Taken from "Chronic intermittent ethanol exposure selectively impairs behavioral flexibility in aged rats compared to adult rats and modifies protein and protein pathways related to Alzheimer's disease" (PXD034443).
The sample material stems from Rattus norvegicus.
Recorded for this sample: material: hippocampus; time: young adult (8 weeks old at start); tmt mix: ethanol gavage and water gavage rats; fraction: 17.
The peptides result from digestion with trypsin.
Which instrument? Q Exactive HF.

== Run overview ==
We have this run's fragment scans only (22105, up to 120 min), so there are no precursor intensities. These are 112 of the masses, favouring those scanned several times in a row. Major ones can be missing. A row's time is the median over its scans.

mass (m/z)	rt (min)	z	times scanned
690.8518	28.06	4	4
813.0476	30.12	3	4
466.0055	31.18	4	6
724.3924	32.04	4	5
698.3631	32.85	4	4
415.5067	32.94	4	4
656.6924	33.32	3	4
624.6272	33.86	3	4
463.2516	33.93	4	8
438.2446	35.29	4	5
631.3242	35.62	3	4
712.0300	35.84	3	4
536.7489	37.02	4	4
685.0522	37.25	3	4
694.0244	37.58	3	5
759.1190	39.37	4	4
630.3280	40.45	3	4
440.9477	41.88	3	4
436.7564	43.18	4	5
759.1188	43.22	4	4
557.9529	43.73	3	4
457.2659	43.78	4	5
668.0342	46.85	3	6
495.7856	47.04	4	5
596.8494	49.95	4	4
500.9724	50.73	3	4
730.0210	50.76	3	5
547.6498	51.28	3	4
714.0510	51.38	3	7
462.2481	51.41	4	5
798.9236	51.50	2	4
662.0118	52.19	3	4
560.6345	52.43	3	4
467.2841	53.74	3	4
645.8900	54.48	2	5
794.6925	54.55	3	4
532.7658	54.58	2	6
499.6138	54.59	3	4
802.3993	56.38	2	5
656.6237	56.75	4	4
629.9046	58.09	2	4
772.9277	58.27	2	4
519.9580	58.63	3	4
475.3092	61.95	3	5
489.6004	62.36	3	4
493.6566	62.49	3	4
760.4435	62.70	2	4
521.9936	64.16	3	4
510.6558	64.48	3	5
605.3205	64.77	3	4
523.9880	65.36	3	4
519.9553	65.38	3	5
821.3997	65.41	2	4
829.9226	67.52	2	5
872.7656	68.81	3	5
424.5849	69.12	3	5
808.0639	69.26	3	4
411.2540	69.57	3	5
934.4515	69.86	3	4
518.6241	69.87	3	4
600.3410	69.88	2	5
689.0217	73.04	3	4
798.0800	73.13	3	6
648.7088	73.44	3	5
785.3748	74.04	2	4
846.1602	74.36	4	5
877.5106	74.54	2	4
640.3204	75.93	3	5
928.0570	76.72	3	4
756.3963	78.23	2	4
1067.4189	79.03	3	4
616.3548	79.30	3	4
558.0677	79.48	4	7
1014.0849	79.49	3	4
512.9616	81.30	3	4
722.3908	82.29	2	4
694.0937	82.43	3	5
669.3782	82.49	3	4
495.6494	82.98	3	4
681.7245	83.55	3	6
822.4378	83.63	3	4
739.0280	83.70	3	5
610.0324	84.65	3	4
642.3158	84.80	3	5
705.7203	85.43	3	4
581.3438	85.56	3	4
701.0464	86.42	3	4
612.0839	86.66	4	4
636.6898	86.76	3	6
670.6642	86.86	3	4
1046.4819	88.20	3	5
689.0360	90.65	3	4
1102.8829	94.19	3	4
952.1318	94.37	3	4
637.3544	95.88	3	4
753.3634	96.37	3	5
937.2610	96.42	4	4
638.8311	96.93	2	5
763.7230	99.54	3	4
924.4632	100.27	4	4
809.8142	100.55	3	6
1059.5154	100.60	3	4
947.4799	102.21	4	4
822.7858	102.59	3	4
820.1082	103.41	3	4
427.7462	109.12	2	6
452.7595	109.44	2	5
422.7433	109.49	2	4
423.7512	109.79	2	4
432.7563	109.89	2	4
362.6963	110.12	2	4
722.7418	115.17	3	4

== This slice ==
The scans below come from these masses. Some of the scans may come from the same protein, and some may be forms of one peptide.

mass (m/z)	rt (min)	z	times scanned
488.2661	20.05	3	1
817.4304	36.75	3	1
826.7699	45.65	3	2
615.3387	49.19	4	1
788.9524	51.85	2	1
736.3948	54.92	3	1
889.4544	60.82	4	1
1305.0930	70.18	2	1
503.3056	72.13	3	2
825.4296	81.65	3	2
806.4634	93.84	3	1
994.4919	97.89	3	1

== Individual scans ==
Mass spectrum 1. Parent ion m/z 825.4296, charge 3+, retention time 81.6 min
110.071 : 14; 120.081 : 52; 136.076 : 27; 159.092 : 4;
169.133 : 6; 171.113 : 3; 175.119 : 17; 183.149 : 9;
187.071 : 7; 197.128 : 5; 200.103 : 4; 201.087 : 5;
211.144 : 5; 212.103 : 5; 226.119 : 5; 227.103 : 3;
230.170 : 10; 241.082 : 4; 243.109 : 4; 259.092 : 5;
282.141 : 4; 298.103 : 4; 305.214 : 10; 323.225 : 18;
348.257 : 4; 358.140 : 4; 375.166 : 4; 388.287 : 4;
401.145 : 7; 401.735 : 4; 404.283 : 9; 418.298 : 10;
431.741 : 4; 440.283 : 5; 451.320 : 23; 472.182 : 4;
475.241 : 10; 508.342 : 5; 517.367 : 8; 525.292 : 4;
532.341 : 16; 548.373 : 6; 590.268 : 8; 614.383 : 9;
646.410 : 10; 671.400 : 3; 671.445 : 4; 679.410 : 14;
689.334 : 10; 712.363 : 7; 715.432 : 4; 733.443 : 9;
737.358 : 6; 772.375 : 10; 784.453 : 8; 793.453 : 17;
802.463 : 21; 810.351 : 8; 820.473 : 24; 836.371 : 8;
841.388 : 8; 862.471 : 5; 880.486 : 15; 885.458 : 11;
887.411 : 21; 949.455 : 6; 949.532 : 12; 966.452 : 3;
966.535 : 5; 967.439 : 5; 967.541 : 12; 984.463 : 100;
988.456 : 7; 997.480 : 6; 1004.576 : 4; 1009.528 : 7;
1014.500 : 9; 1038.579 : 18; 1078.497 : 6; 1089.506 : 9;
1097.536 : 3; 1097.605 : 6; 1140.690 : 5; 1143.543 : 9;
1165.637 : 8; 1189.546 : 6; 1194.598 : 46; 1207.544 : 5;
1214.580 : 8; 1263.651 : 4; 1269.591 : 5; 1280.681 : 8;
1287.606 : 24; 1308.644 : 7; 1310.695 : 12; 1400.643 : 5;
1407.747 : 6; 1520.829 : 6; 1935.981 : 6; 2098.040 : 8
Best match: [TMTpro]-VLESSFAQNPLPPEEELDR
Match confidence: confident
What each peak is:
175.12  y1
887.41  y7
984.46  y8
1194.60  y10
1308.64  y11
404.28  b1
517.37  b2
646.41  b3
733.44  b4
820.47  b5
967.54  b6
1038.58  b7
1280.68  b9
966.45  y8-H2O
967.44  y8-NH3
715.43  b4-H2O
802.46  b5-H2O
949.53  b6-H2O
1263.65  b9-NH3
120.08  imm(F)
305.21  whole tag

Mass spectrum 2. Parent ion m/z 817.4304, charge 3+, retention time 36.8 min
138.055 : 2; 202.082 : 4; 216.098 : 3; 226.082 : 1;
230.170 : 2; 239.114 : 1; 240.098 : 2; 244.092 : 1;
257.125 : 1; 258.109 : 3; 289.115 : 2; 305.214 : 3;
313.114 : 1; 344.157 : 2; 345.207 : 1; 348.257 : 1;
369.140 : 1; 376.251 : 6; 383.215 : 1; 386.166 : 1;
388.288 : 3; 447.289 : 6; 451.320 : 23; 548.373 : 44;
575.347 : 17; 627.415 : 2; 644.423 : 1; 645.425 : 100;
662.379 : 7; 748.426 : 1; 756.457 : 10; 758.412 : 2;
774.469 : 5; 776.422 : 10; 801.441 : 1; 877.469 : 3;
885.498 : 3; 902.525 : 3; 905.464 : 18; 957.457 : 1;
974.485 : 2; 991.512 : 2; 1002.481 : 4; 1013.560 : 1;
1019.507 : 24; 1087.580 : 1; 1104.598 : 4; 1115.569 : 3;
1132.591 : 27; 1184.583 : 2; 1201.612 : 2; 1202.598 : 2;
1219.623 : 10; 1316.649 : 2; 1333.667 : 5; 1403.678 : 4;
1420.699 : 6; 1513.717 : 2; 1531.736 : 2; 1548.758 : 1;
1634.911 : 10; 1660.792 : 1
Best match: [TMTpro]-AAQSNENLSNSQQEPPK[TMTpro]
Match confidence: confident
What each peak is:
451.32  y1
548.37  y2
645.43  y3
774.47  y4
902.53  y5
376.25  b1
447.29  b2
575.35  b3
662.38  b4
776.42  b5
905.46  b6
1019.51  b7
1132.59  b8
1219.62  b9
1333.67  b10
1420.70  b11
1548.76  b12
627.42  y3-H2O
756.46  y4-H2O
885.50  y5-NH3
1013.56  y6-NH3
758.41  b5-H2O
1115.57  b8-NH3
1201.61  b9-H2O
1202.60  b9-NH3
1316.65  b10-NH3
1403.68  b11-NH3
1531.74  b12-NH3
348.26  a1
748.43  a5
877.47  a6
991.51  a7
1104.60  a8
202.08  internal-SN
216.10  internal-QS
226.08  internal-NE-H2O
240.10  internal-QE-H2O
244.09  internal-NE
257.13  internal-QQ
258.11  internal-QE
289.12  internal-SNS
344.16  internal-SQQ
386.17  internal-QQE
305.21  whole tag

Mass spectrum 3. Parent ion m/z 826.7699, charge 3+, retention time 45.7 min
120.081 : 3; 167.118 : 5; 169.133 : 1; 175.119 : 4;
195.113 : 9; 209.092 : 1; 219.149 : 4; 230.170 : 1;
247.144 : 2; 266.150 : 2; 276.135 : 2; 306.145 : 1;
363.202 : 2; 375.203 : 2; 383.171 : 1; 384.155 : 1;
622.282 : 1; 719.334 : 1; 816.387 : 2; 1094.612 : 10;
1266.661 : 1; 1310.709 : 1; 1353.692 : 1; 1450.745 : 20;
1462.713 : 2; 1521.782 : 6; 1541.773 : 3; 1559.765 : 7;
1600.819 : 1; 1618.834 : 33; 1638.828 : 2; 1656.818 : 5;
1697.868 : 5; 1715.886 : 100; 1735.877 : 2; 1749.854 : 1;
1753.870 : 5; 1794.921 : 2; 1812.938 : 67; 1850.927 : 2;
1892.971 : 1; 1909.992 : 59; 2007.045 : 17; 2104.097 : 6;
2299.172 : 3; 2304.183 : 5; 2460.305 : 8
Best match: VFQPPPPPPAPSGDAATEK[TMTpro]DR
Match confidence: confident
What each peak is:
175.12  y1
1094.61  y7
1266.66  y9
1353.69  y10
1450.75  y11
1521.78  y12
1618.83  y13
1715.89  y14
1812.94  y15
1909.99  y16
2007.05  y17
2104.10  y18
247.14  b2
375.20  b3
2304.18  b20
1600.82  y13-H2O
1697.87  y14-H2O
1794.92  y15-H2O
1892.97  y16-NH3
219.15  a2
167.12  internal-PP-CO
195.11  internal-PP
266.15  internal-PPA
276.14  internal-FQ
363.20  internal-PPPA
120.08  imm(F)

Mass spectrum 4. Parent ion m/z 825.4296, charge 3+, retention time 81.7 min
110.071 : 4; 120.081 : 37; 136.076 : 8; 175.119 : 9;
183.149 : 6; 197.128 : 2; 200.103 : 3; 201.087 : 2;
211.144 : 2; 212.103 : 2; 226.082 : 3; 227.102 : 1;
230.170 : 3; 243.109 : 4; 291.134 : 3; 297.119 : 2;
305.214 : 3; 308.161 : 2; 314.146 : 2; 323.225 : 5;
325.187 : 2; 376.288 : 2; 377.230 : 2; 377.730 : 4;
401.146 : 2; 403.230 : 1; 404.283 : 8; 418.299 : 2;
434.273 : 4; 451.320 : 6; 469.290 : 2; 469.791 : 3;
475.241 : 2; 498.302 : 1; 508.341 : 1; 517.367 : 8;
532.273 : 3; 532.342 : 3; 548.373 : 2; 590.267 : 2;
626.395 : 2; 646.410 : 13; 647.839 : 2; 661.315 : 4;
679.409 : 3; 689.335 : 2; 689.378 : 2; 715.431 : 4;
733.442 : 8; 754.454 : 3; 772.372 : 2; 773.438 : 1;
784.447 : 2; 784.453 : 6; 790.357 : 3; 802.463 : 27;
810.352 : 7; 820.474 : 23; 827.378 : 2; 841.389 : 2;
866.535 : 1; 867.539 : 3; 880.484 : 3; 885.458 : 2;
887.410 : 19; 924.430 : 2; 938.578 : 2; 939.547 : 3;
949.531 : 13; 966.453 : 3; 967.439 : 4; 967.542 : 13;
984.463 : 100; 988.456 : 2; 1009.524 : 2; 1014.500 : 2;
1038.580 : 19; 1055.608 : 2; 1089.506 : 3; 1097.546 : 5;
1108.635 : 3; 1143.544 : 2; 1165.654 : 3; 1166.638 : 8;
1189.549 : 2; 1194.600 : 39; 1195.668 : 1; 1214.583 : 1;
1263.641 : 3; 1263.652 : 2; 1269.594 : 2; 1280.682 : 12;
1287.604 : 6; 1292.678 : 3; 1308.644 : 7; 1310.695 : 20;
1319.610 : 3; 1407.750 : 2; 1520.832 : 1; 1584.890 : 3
Same precursor as scan 1 and at about the same time. The peaks in common include that scan's b6, b7, b9, y1, y7, y8, y10 and y11.
Best match: [TMTpro]-VLESSFAQNPLPPEEELDR
Match confidence: confident
What each peak is:
175.12  y1
403.23  y3
532.27  y4
661.32  y5
790.36  y6
887.41  y7
984.46  y8
1097.55  y9
1194.60  y10
1308.64  y11
404.28  b1
517.37  b2
646.41  b3
733.44  b4
820.47  b5
967.54  b6
1038.58  b7
1166.64  b8
1280.68  b9
966.45  y8-H2O
967.44  y8-NH3
715.43  b4-H2O
802.46  b5-H2O
949.53  b6-H2O
1263.65  b9-NH3
376.29  a1
939.55  a6
183.15  internal-PL-CO
200.10  internal-AQ
211.14  internal-PL
212.10  internal-NP
227.10  internal-PE
243.11  internal-QN
314.15  internal-AQN
325.19  internal-NPL
120.08  imm(F)
305.21  whole tag

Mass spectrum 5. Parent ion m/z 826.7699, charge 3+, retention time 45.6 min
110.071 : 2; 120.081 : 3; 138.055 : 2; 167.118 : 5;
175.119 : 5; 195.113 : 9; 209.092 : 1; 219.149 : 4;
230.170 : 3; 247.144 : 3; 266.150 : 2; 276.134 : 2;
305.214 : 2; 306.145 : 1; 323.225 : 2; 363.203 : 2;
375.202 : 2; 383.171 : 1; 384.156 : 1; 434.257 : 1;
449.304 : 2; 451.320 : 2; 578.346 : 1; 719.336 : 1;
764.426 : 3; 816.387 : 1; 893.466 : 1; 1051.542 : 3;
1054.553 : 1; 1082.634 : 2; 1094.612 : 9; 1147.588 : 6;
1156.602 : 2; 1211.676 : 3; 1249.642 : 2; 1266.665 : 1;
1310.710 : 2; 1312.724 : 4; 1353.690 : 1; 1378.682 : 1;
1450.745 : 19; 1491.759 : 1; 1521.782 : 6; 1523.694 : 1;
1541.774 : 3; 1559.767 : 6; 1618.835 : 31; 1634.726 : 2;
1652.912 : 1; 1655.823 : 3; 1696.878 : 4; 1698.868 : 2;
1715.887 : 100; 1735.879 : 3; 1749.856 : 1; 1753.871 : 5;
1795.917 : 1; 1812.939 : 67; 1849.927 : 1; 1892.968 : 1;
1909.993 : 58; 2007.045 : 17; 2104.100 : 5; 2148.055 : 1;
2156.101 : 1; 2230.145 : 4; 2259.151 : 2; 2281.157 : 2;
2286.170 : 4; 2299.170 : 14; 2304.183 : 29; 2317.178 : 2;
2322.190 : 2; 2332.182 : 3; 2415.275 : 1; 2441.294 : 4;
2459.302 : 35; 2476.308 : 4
The same precursor as scan 3 and at about the same time. Recurring here: that scan's y11, y12, y13, y14, y15, y16, y17 and y18.
Best match: VFQPPPPPPAPSGDAATEK[TMTpro]DR
Match confidence: confident
What each peak is:
175.12  y1
1094.61  y7
1266.67  y9
1353.69  y10
1450.75  y11
1521.78  y12
1618.84  y13
1715.89  y14
1812.94  y15
1909.99  y16
2007.05  y17
2104.10  y18
247.14  b2
375.20  b3
2304.18  b20
1249.64  y9-NH3
1698.87  y14-NH3
1795.92  y15-NH3
1892.97  y16-NH3
2286.17  b20-H2O
219.15  a2
167.12  internal-PP-CO
195.11  internal-PP
266.15  internal-PPA
276.13  internal-FQ
363.20  internal-PPPA
120.08  imm(F)
305.21  whole tag

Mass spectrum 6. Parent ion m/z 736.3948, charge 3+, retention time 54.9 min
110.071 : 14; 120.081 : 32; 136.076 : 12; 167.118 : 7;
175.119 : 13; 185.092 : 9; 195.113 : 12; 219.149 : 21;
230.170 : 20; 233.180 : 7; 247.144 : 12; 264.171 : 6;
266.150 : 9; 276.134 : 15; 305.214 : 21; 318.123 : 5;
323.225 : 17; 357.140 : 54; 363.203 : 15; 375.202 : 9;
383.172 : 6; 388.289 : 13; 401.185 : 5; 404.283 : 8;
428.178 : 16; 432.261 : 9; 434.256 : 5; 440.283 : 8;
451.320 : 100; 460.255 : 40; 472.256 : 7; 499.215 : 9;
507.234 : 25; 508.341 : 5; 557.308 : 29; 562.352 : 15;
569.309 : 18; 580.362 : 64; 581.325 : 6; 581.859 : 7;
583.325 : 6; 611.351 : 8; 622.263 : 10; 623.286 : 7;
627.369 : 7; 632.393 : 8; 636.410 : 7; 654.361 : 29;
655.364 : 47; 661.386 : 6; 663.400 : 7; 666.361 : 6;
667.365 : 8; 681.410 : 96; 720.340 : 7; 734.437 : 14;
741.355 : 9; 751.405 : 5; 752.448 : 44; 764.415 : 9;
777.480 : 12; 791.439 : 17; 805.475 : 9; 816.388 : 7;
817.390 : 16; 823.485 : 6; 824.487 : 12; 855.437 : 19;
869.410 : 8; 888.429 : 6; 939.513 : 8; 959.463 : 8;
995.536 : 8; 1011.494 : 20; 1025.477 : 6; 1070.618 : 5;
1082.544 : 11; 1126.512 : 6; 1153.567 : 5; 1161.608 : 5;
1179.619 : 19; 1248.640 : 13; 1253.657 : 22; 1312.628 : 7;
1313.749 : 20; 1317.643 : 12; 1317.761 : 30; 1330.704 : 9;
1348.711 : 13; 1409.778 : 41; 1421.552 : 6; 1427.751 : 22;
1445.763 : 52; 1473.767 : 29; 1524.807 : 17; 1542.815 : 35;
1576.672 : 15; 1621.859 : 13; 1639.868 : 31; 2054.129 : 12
Relative to scan 3, this peptide measures about 271.13 Da lighter. Recurring here: scan 3's b2 and b3. Shifted by that mass: that scan's y7 to 823.49 (y5 here), y9 to 995.54 (y7 here), y11 to 1179.62 (y9 here).
Best match: VFQPPPPPPAPSGDAATEK[TMTpro]
Match confidence: confident
What each peak is:
451.32  y1
580.36  y2
681.41  y3
752.45  y4
823.49  y5
995.54  y7
1179.62  y9
247.14  b2
375.20  b3
472.26  b4
569.31  b5
666.36  b6
562.35  y2-H2O
663.40  y3-H2O
734.44  y4-H2O
805.48  y5-H2O
1161.61  y9-H2O
939.51  b9-H2O
219.15  a2
266.15  internal-PPA
357.14  internal-PSGD
363.20  internal-PPPA
428.18  internal-PSGDA
460.26  internal-PPPPA
499.22  internal-PSGDAA
557.31  internal-PPPPPA
583.33  internal-PPPPPP
120.08  imm(F)
305.21  whole tag

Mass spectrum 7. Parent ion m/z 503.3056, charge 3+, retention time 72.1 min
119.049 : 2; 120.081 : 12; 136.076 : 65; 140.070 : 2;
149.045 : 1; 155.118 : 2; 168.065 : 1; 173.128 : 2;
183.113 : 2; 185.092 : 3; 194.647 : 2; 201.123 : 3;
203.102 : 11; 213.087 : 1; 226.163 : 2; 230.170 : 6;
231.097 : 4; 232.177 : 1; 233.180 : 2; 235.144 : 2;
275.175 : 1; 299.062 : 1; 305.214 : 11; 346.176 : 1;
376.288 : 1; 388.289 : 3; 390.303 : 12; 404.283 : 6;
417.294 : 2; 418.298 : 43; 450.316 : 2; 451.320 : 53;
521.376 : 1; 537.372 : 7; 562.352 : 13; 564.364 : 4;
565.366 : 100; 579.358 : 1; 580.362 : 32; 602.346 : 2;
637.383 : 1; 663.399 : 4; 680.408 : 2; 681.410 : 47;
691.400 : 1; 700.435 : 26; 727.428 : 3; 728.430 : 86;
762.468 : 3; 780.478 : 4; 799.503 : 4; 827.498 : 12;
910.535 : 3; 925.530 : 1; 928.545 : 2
Best match: [TMTpro]-IFYVTEK[TMTpro]
Match confidence: confident
What each peak is:
451.32  y1
226.16  y1 2+
580.36  y2
681.41  y3
780.48  y4
418.30  b1
565.37  b2
728.43  b3
827.50  b4
928.55  b5
562.35  y2-H2O
663.40  y3-H2O
762.47  y4-H2O
925.53  y5-H2O
910.54  b5-H2O
390.30  a1
537.37  a2
700.44  a3
799.50  a4
173.13  internal-VT-CO
183.11  internal-VT-H2O
201.12  internal-VT
203.10  internal-TE-CO
213.09  internal-TE-H2O
231.10  internal-TE
120.08  imm(F)
136.08  imm(Y)
305.21  whole tag

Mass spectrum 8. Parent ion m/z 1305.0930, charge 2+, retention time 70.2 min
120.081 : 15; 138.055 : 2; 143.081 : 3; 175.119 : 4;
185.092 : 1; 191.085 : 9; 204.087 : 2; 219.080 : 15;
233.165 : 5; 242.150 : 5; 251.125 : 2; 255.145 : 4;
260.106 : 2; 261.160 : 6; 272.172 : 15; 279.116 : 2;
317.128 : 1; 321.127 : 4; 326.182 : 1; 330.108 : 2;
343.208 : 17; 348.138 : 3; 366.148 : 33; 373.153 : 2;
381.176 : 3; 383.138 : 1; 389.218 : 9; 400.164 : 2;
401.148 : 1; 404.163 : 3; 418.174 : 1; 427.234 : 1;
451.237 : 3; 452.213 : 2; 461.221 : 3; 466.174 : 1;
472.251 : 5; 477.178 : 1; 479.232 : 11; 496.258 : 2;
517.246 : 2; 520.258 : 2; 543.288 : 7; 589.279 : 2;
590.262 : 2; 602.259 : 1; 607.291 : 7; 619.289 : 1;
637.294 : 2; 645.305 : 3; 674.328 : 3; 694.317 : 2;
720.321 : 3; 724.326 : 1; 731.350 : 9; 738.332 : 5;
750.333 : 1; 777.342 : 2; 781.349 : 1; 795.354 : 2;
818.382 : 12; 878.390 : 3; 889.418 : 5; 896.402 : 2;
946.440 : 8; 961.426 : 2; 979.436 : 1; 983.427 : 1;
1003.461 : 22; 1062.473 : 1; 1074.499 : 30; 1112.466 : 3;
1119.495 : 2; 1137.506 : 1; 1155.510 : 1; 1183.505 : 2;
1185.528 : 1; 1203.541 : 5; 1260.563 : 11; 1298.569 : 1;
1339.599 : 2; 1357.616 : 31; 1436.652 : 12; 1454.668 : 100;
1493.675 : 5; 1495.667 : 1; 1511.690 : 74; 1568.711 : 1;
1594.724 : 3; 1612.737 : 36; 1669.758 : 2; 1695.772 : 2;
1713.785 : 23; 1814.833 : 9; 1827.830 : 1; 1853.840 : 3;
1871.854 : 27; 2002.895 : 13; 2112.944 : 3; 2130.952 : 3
Best match: SMFLQMGTTTGPPGEAGGASGMAEAPR
Match confidence: confident
What each peak is:
175.12  y1
272.17  y2
343.21  y3
472.25  y4
543.29  y5
674.33  y6
731.35  y7
818.38  y8
889.42  y9
946.44  y10
1003.46  y11
1074.50  y12
1203.54  y13
1260.56  y14
1357.62  y15
1454.67  y16
1511.69  y17
1612.74  y18
1713.79  y19
1814.83  y20
1871.85  y21
2002.90  y22
2130.95  y23
219.08  b2
366.15  b3
479.23  b4
607.29  b5
738.33  b6
795.35  b7
896.40  b8
1155.51  b11
255.15  y2-NH3
326.18  y3-NH3
1185.53  y13-H2O
1339.60  y15-H2O
1436.65  y16-H2O
1493.68  y17-H2O
1594.72  y18-H2O
1695.77  y19-H2O
1853.84  y21-H2O
2112.94  y23-H2O
348.14  b3-H2O
461.22  b4-H2O
589.28  b5-H2O
590.26  b5-NH3
720.32  b6-H2O
777.34  b7-H2O
878.39  b8-H2O
979.44  b9-H2O
1137.51  b11-H2O
191.09  a2
451.24  a4
233.17  internal-FL-CO
242.15  internal-LQ
260.11  internal-QM
261.16  internal-FL
279.12  internal-MF
317.13  internal-QMG
381.18  internal-PPGE
389.22  internal-FLQ
418.17  internal-QMGT
452.21  internal-PPGEA
520.26  internal-MFLQ
120.08  imm(F)

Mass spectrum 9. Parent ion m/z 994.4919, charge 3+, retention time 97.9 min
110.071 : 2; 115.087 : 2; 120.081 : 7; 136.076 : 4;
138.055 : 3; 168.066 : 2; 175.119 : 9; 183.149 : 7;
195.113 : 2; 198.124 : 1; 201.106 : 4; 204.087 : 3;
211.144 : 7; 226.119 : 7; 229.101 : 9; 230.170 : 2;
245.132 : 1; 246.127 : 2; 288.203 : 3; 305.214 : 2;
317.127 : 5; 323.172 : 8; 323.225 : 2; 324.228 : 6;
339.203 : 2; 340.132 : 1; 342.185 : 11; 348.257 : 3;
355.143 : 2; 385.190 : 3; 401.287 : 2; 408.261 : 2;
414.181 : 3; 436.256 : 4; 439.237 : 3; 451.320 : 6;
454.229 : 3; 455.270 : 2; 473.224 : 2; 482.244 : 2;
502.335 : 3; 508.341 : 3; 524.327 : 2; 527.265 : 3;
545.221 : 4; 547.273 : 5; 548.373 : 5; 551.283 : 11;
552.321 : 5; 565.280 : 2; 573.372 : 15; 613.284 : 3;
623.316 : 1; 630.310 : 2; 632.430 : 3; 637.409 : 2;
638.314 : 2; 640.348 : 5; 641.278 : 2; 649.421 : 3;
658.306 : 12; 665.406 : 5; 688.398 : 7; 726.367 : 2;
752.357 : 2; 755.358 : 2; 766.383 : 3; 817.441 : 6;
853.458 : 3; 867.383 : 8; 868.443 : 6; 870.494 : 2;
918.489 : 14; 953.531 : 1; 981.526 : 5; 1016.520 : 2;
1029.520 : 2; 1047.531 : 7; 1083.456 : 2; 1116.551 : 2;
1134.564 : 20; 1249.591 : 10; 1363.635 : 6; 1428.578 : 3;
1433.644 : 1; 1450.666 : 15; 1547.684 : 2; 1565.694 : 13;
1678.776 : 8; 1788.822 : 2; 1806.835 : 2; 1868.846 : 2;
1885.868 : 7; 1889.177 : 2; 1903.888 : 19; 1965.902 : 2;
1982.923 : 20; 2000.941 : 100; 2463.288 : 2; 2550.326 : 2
Best match: MGQPMLPILPPQLDSNDSETEDATLLR
Match confidence: confident
What each peak is:
175.12  y1
288.20  y2
401.29  y3
502.34  y4
573.37  y5
688.40  y6
817.44  y7
918.49  y8
1047.53  y9
1134.56  y10
1249.59  y11
1363.64  y12
1450.67  y13
1565.69  y14
1678.78  y15
1806.84  y16
1903.89  y17
2000.94  y18
317.13  b3
414.18  b4
545.22  b5
658.31  b6
755.36  b7
868.44  b8
981.53  b9
1029.52  y9-H2O
1116.55  y10-H2O
1433.64  y13-NH3
1547.68  y14-H2O
1788.82  y16-H2O
1885.87  y17-H2O
1982.92  y18-H2O
641.28  b6-NH3
630.31  a6
953.53  a9
183.15  internal-LP-CO
195.11  internal-PP
198.12  internal-QP-CO
201.11  internal-PM-CO
211.14  internal-LP
226.12  internal-QP
229.10  internal-PM
245.13  internal-ML
323.17  internal-PPQ
324.23  internal-LPI
339.20  internal-PQL
342.19  internal-PML
436.26  internal-LPPQ
439.24  internal-PMLP
454.23  internal-PQLD
455.27  internal-MLPI
551.28  internal-PPQLD
552.32  internal-PMLPI
638.31  internal-PPQLDS
665.41  internal-PMLPIL

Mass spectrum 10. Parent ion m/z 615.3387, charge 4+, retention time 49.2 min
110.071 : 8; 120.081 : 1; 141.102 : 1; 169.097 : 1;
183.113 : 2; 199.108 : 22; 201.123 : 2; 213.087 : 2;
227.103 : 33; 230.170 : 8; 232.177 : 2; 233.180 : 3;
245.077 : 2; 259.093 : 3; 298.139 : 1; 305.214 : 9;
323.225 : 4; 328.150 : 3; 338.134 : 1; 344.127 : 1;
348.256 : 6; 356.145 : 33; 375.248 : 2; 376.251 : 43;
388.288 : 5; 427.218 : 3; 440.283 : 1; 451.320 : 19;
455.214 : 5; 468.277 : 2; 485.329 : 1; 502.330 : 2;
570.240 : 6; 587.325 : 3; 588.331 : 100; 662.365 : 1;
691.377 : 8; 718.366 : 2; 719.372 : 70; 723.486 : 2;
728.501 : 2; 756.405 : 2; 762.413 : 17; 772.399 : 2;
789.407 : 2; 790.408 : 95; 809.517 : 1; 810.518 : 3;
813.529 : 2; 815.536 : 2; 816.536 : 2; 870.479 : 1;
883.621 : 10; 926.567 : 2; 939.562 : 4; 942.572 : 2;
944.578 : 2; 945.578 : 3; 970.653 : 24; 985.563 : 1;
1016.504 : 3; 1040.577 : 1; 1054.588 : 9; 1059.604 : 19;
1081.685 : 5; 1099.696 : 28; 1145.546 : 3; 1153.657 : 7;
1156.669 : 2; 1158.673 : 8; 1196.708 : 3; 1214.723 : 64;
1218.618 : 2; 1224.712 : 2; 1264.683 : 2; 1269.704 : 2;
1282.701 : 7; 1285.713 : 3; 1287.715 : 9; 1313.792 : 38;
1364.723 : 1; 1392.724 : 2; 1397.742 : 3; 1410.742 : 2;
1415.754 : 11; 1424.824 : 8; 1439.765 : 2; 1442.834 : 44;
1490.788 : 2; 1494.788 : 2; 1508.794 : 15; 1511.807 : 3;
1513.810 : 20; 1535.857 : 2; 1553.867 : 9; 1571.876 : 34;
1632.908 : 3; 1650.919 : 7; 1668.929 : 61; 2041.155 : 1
Best match: [TMTpro]-APDMAPEEVDESK[TMTpro]K[TMTpro]
Match confidence: confident
What each peak is:
451.32  y1
883.62  y2
970.65  y3
1099.70  y4
1214.72  y5
1313.79  y6
1442.83  y7
1571.88  y8
1668.93  y9
870.48  y10 2+
376.25  b1
588.33  b3
719.37  b4
790.41  b5
1016.50  b7
1145.55  b8
1081.69  y4-H2O
1196.71  y5-H2O
1424.82  y7-H2O
1553.87  y8-H2O
1650.92  y9-H2O
772.40  b5-H2O
348.26  a1
691.38  a4
762.41  a5
141.10  internal-AP-CO
169.10  internal-AP
199.11  internal-PE-CO
213.09  internal-PD
227.10  internal-PE
245.08  internal-DE
259.09  internal-EE
298.14  internal-APE
338.13  internal-PEE-H2O
344.13  internal-PDM
356.15  internal-PEE
455.21  internal-PEEV
570.24  internal-PEEVD
305.21  whole tag

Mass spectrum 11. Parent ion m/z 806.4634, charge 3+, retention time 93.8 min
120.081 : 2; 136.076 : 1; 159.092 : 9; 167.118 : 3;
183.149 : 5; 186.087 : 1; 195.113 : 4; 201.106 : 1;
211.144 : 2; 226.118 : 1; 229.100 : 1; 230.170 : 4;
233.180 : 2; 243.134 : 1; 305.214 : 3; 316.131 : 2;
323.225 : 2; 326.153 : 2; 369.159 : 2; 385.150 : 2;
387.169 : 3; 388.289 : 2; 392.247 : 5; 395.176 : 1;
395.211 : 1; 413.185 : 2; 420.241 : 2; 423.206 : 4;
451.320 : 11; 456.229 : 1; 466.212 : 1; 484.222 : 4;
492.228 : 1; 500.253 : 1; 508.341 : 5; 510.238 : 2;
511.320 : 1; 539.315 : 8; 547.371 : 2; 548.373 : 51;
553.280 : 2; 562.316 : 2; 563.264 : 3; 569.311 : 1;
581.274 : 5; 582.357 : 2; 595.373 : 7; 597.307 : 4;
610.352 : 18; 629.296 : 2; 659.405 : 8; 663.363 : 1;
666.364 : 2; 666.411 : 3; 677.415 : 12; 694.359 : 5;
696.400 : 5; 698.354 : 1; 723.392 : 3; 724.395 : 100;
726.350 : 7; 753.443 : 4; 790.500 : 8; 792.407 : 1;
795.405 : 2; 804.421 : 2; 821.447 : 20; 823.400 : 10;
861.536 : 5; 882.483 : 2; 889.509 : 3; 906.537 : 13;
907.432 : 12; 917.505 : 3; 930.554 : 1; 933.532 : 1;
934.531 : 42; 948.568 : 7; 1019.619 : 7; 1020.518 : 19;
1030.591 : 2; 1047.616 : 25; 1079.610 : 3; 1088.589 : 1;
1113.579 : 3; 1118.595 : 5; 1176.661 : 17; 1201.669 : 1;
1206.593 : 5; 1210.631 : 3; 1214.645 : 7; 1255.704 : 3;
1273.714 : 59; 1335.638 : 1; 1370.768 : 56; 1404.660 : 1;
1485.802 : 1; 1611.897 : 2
Best match: [TMTpro]-SFANPLLPPPMSAIEPK[TMTpro]
Match confidence: confident
What each peak is:
451.32  y1
548.37  y2
677.42  y3
790.50  y4
861.54  y5
948.57  y6
1079.61  y7
1176.66  y8
1273.71  y9
1370.77  y10
392.25  b1
539.32  b2
610.35  b3
724.40  b4
821.45  b5
934.53  b6
1047.62  b7
659.41  y3-H2O
930.55  y6-H2O
1255.70  y9-H2O
804.42  b5-NH3
917.51  b6-NH3
1030.59  b7-NH3
511.32  a2
582.36  a3
696.40  a4
906.54  a6
1019.62  a7
167.12  internal-PP-CO
183.15  internal-PL-CO
186.09  internal-AN
195.11  internal-PP
201.11  internal-PM-CO
211.14  internal-PL
229.10  internal-PM
243.13  internal-IE
316.13  internal-PMS
326.15  internal-PPM
387.17  internal-PMSA
413.19  internal-PPMS
423.21  internal-PPPM
484.22  internal-PPMSA
500.25  internal-PMSAI
510.24  internal-PPPMS
581.27  internal-PPPMSA
597.31  internal-PPMSAI
629.30  internal-PMSAIE
120.08  imm(F)
305.21  whole tag

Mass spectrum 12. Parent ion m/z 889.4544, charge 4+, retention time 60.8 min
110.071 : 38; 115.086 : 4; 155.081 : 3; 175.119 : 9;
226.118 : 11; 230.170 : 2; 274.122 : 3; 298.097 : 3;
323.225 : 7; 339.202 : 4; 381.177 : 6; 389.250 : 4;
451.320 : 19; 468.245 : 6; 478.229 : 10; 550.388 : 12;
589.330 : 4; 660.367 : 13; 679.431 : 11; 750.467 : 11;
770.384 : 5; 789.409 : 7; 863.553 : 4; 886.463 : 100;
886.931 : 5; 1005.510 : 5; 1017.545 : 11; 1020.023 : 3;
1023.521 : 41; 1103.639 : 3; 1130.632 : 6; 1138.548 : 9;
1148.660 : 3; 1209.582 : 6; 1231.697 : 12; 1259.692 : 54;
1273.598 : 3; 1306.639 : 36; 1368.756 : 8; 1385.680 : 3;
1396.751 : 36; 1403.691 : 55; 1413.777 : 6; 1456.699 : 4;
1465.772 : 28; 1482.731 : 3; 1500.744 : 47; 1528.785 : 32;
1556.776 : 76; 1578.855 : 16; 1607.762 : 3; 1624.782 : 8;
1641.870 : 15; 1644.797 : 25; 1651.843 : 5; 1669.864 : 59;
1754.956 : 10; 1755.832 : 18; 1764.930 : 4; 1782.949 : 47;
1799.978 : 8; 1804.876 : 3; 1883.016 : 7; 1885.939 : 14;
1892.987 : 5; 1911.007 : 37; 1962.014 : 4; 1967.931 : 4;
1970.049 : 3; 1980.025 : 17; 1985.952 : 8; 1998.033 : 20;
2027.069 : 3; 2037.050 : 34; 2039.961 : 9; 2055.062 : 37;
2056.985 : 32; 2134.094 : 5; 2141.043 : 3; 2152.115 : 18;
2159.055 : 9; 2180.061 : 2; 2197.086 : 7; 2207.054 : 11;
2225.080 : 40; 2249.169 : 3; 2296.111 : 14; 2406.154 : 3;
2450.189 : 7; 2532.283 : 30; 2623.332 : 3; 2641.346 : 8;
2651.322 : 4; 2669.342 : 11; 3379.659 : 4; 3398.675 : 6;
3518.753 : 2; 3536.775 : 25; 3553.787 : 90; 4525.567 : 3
Best match: [TMTpro]-RGEIEELQHC[Carbamidomethyl]LLQSGPPPADHPEAAETLR
Match confidence: confident
What each peak is:
175.12  y1
389.25  y3
589.33  y5
660.37  y6
789.41  y7
886.46  y8
1023.52  y9
1138.55  y10
1209.58  y11
1306.64  y12
1403.69  y13
1500.74  y14
1644.80  y16
886.93  y17 2+
1885.94  y18
2159.06  y20
2296.11  y21
1259.69  b8
1396.75  b9
1556.78  b10
1669.86  b11
1782.95  b12
1911.01  b13
1998.03  b14
2055.06  b15
2152.12  b16
2249.17  b17
2532.28  b20
2669.34  b21
1005.51  y9-H2O
1385.68  y13-H2O
1482.73  y14-H2O
1755.83  y17-NH3
2141.04  y20-H2O
2406.15  y22-H2O
770.38  b10-NH3 2+
1651.84  b11-H2O
1764.93  b12-H2O
1892.99  b13-H2O
1980.03  b14-H2O
2037.05  b15-H2O
2134.09  b16-H2O
2651.32  b21-H2O
1231.70  a8
1368.76  a9
1528.79  a10
1641.87  a11
1754.96  a12
1883.02  a13
1970.05  a14
2027.07  a15
2641.35  a21
155.08  internal-GP
274.12  internal-C[Carbamidomethyl]L
298.10  internal-HC[Carbamidomethyl]
381.18  internal-PPAD
478.23  internal-PPPAD
110.07  imm(H)

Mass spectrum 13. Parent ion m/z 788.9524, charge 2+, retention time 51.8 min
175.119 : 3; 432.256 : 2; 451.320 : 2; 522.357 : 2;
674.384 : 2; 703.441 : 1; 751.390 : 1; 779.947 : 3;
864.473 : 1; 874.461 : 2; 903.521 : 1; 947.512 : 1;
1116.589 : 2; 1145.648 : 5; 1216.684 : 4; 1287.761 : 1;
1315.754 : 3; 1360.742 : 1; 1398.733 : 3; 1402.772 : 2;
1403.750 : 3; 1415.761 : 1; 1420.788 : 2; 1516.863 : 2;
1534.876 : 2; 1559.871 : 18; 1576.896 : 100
Best match: [TMTpro]-RLEAELEAVSR
Match confidence: confident
What each peak is:
175.12  y1
432.26  y4
674.38  y6
874.46  y8
1116.59  y10
703.44  b3
903.52  b5
1145.65  b7
1216.68  b8
1315.75  b9
1402.77  b10
1287.76  a9
779.95  parent-H2O 2+
1576.90  parent

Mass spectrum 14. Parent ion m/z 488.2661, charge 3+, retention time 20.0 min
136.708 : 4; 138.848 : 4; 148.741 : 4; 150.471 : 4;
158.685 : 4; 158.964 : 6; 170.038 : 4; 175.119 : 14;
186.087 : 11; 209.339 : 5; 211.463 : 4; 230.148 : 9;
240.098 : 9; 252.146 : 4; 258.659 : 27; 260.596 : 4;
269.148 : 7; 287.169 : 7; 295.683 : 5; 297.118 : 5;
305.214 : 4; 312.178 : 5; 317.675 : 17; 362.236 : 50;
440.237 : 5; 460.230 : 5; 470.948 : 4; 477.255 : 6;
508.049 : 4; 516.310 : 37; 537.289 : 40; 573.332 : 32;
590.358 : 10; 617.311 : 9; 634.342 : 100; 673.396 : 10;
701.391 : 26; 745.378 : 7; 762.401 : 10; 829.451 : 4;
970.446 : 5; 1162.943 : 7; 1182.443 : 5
Best match: [TMTpro]-GPGGQQPPQHR
Match confidence: confident
What each peak is:
175.12  y1
312.18  y2
440.24  y3
537.29  y4
269.15  y4 2+
634.34  y5
317.68  y5 2+
762.40  y6
362.24  b1
516.31  b3
573.33  b4
701.39  b5
829.45  b6
617.31  y5-NH3
745.38  y6-NH3
673.40  a5
186.09  internal-GQ
460.23  internal-PPQH
305.21  whole tag

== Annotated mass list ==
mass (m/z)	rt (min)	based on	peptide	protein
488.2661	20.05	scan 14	[TMTpro]-GPGGQQPPQHR	Ppp1r9b
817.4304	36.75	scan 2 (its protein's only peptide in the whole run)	[TMTpro]-AAQSNENLSNSQQEPPK[TMTpro]	Ylpm1 (rests on one peptide)
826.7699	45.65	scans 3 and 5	VFQPPPPPPAPSGDAATEK[TMTpro]DR	Ppp1r9b
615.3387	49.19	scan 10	[TMTpro]-APDMAPEEVDESK[TMTpro]K[TMTpro]	Ppp1r9b
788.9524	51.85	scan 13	[TMTpro]-RLEAELEAVSR	Clip2
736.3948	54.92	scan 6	VFQPPPPPPAPSGDAATEK[TMTpro]	Ppp1r9b
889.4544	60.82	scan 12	[TMTpro]-RGEIEELQHC[Carbamidomethyl]LLQSGPPPADHPEAAETLR	Clip2
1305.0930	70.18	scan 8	SMFLQMGTTTGPPGEAGGASGMAEAPR	Ppp1r9b
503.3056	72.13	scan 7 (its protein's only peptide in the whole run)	[TMTpro]-IFYVTEK[TMTpro]	Pitpnc1 (rests on one peptide)
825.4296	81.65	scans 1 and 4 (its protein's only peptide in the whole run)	[TMTpro]-VLESSFAQNPLPPEEELDR	Zhx3 (rests on one peptide)
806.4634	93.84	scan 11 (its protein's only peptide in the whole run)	[TMTpro]-SFANPLLPPPMSAIEPK[TMTpro]	Dcc (rests on one peptide)
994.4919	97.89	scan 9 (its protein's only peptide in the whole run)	MGQPMLPILPPQLDSNDSETEDATLLR	Fkbp15 (rests on one peptide)

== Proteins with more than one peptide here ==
- Scans 3, 5, 6, 8, 10 and 14: 5 peptides of Neurabin-2 (Ppp1r9b, O35274). These scans cover residues 59-85, 250-281 and 371-384 of its 817 residues.
- Scans 12 and 13: 2 peptides of CAP-Gly domain-containing linker protein 2 (Clip2, O55156). These scans cover residues 517-545 and 876-886 of its 1046 residues.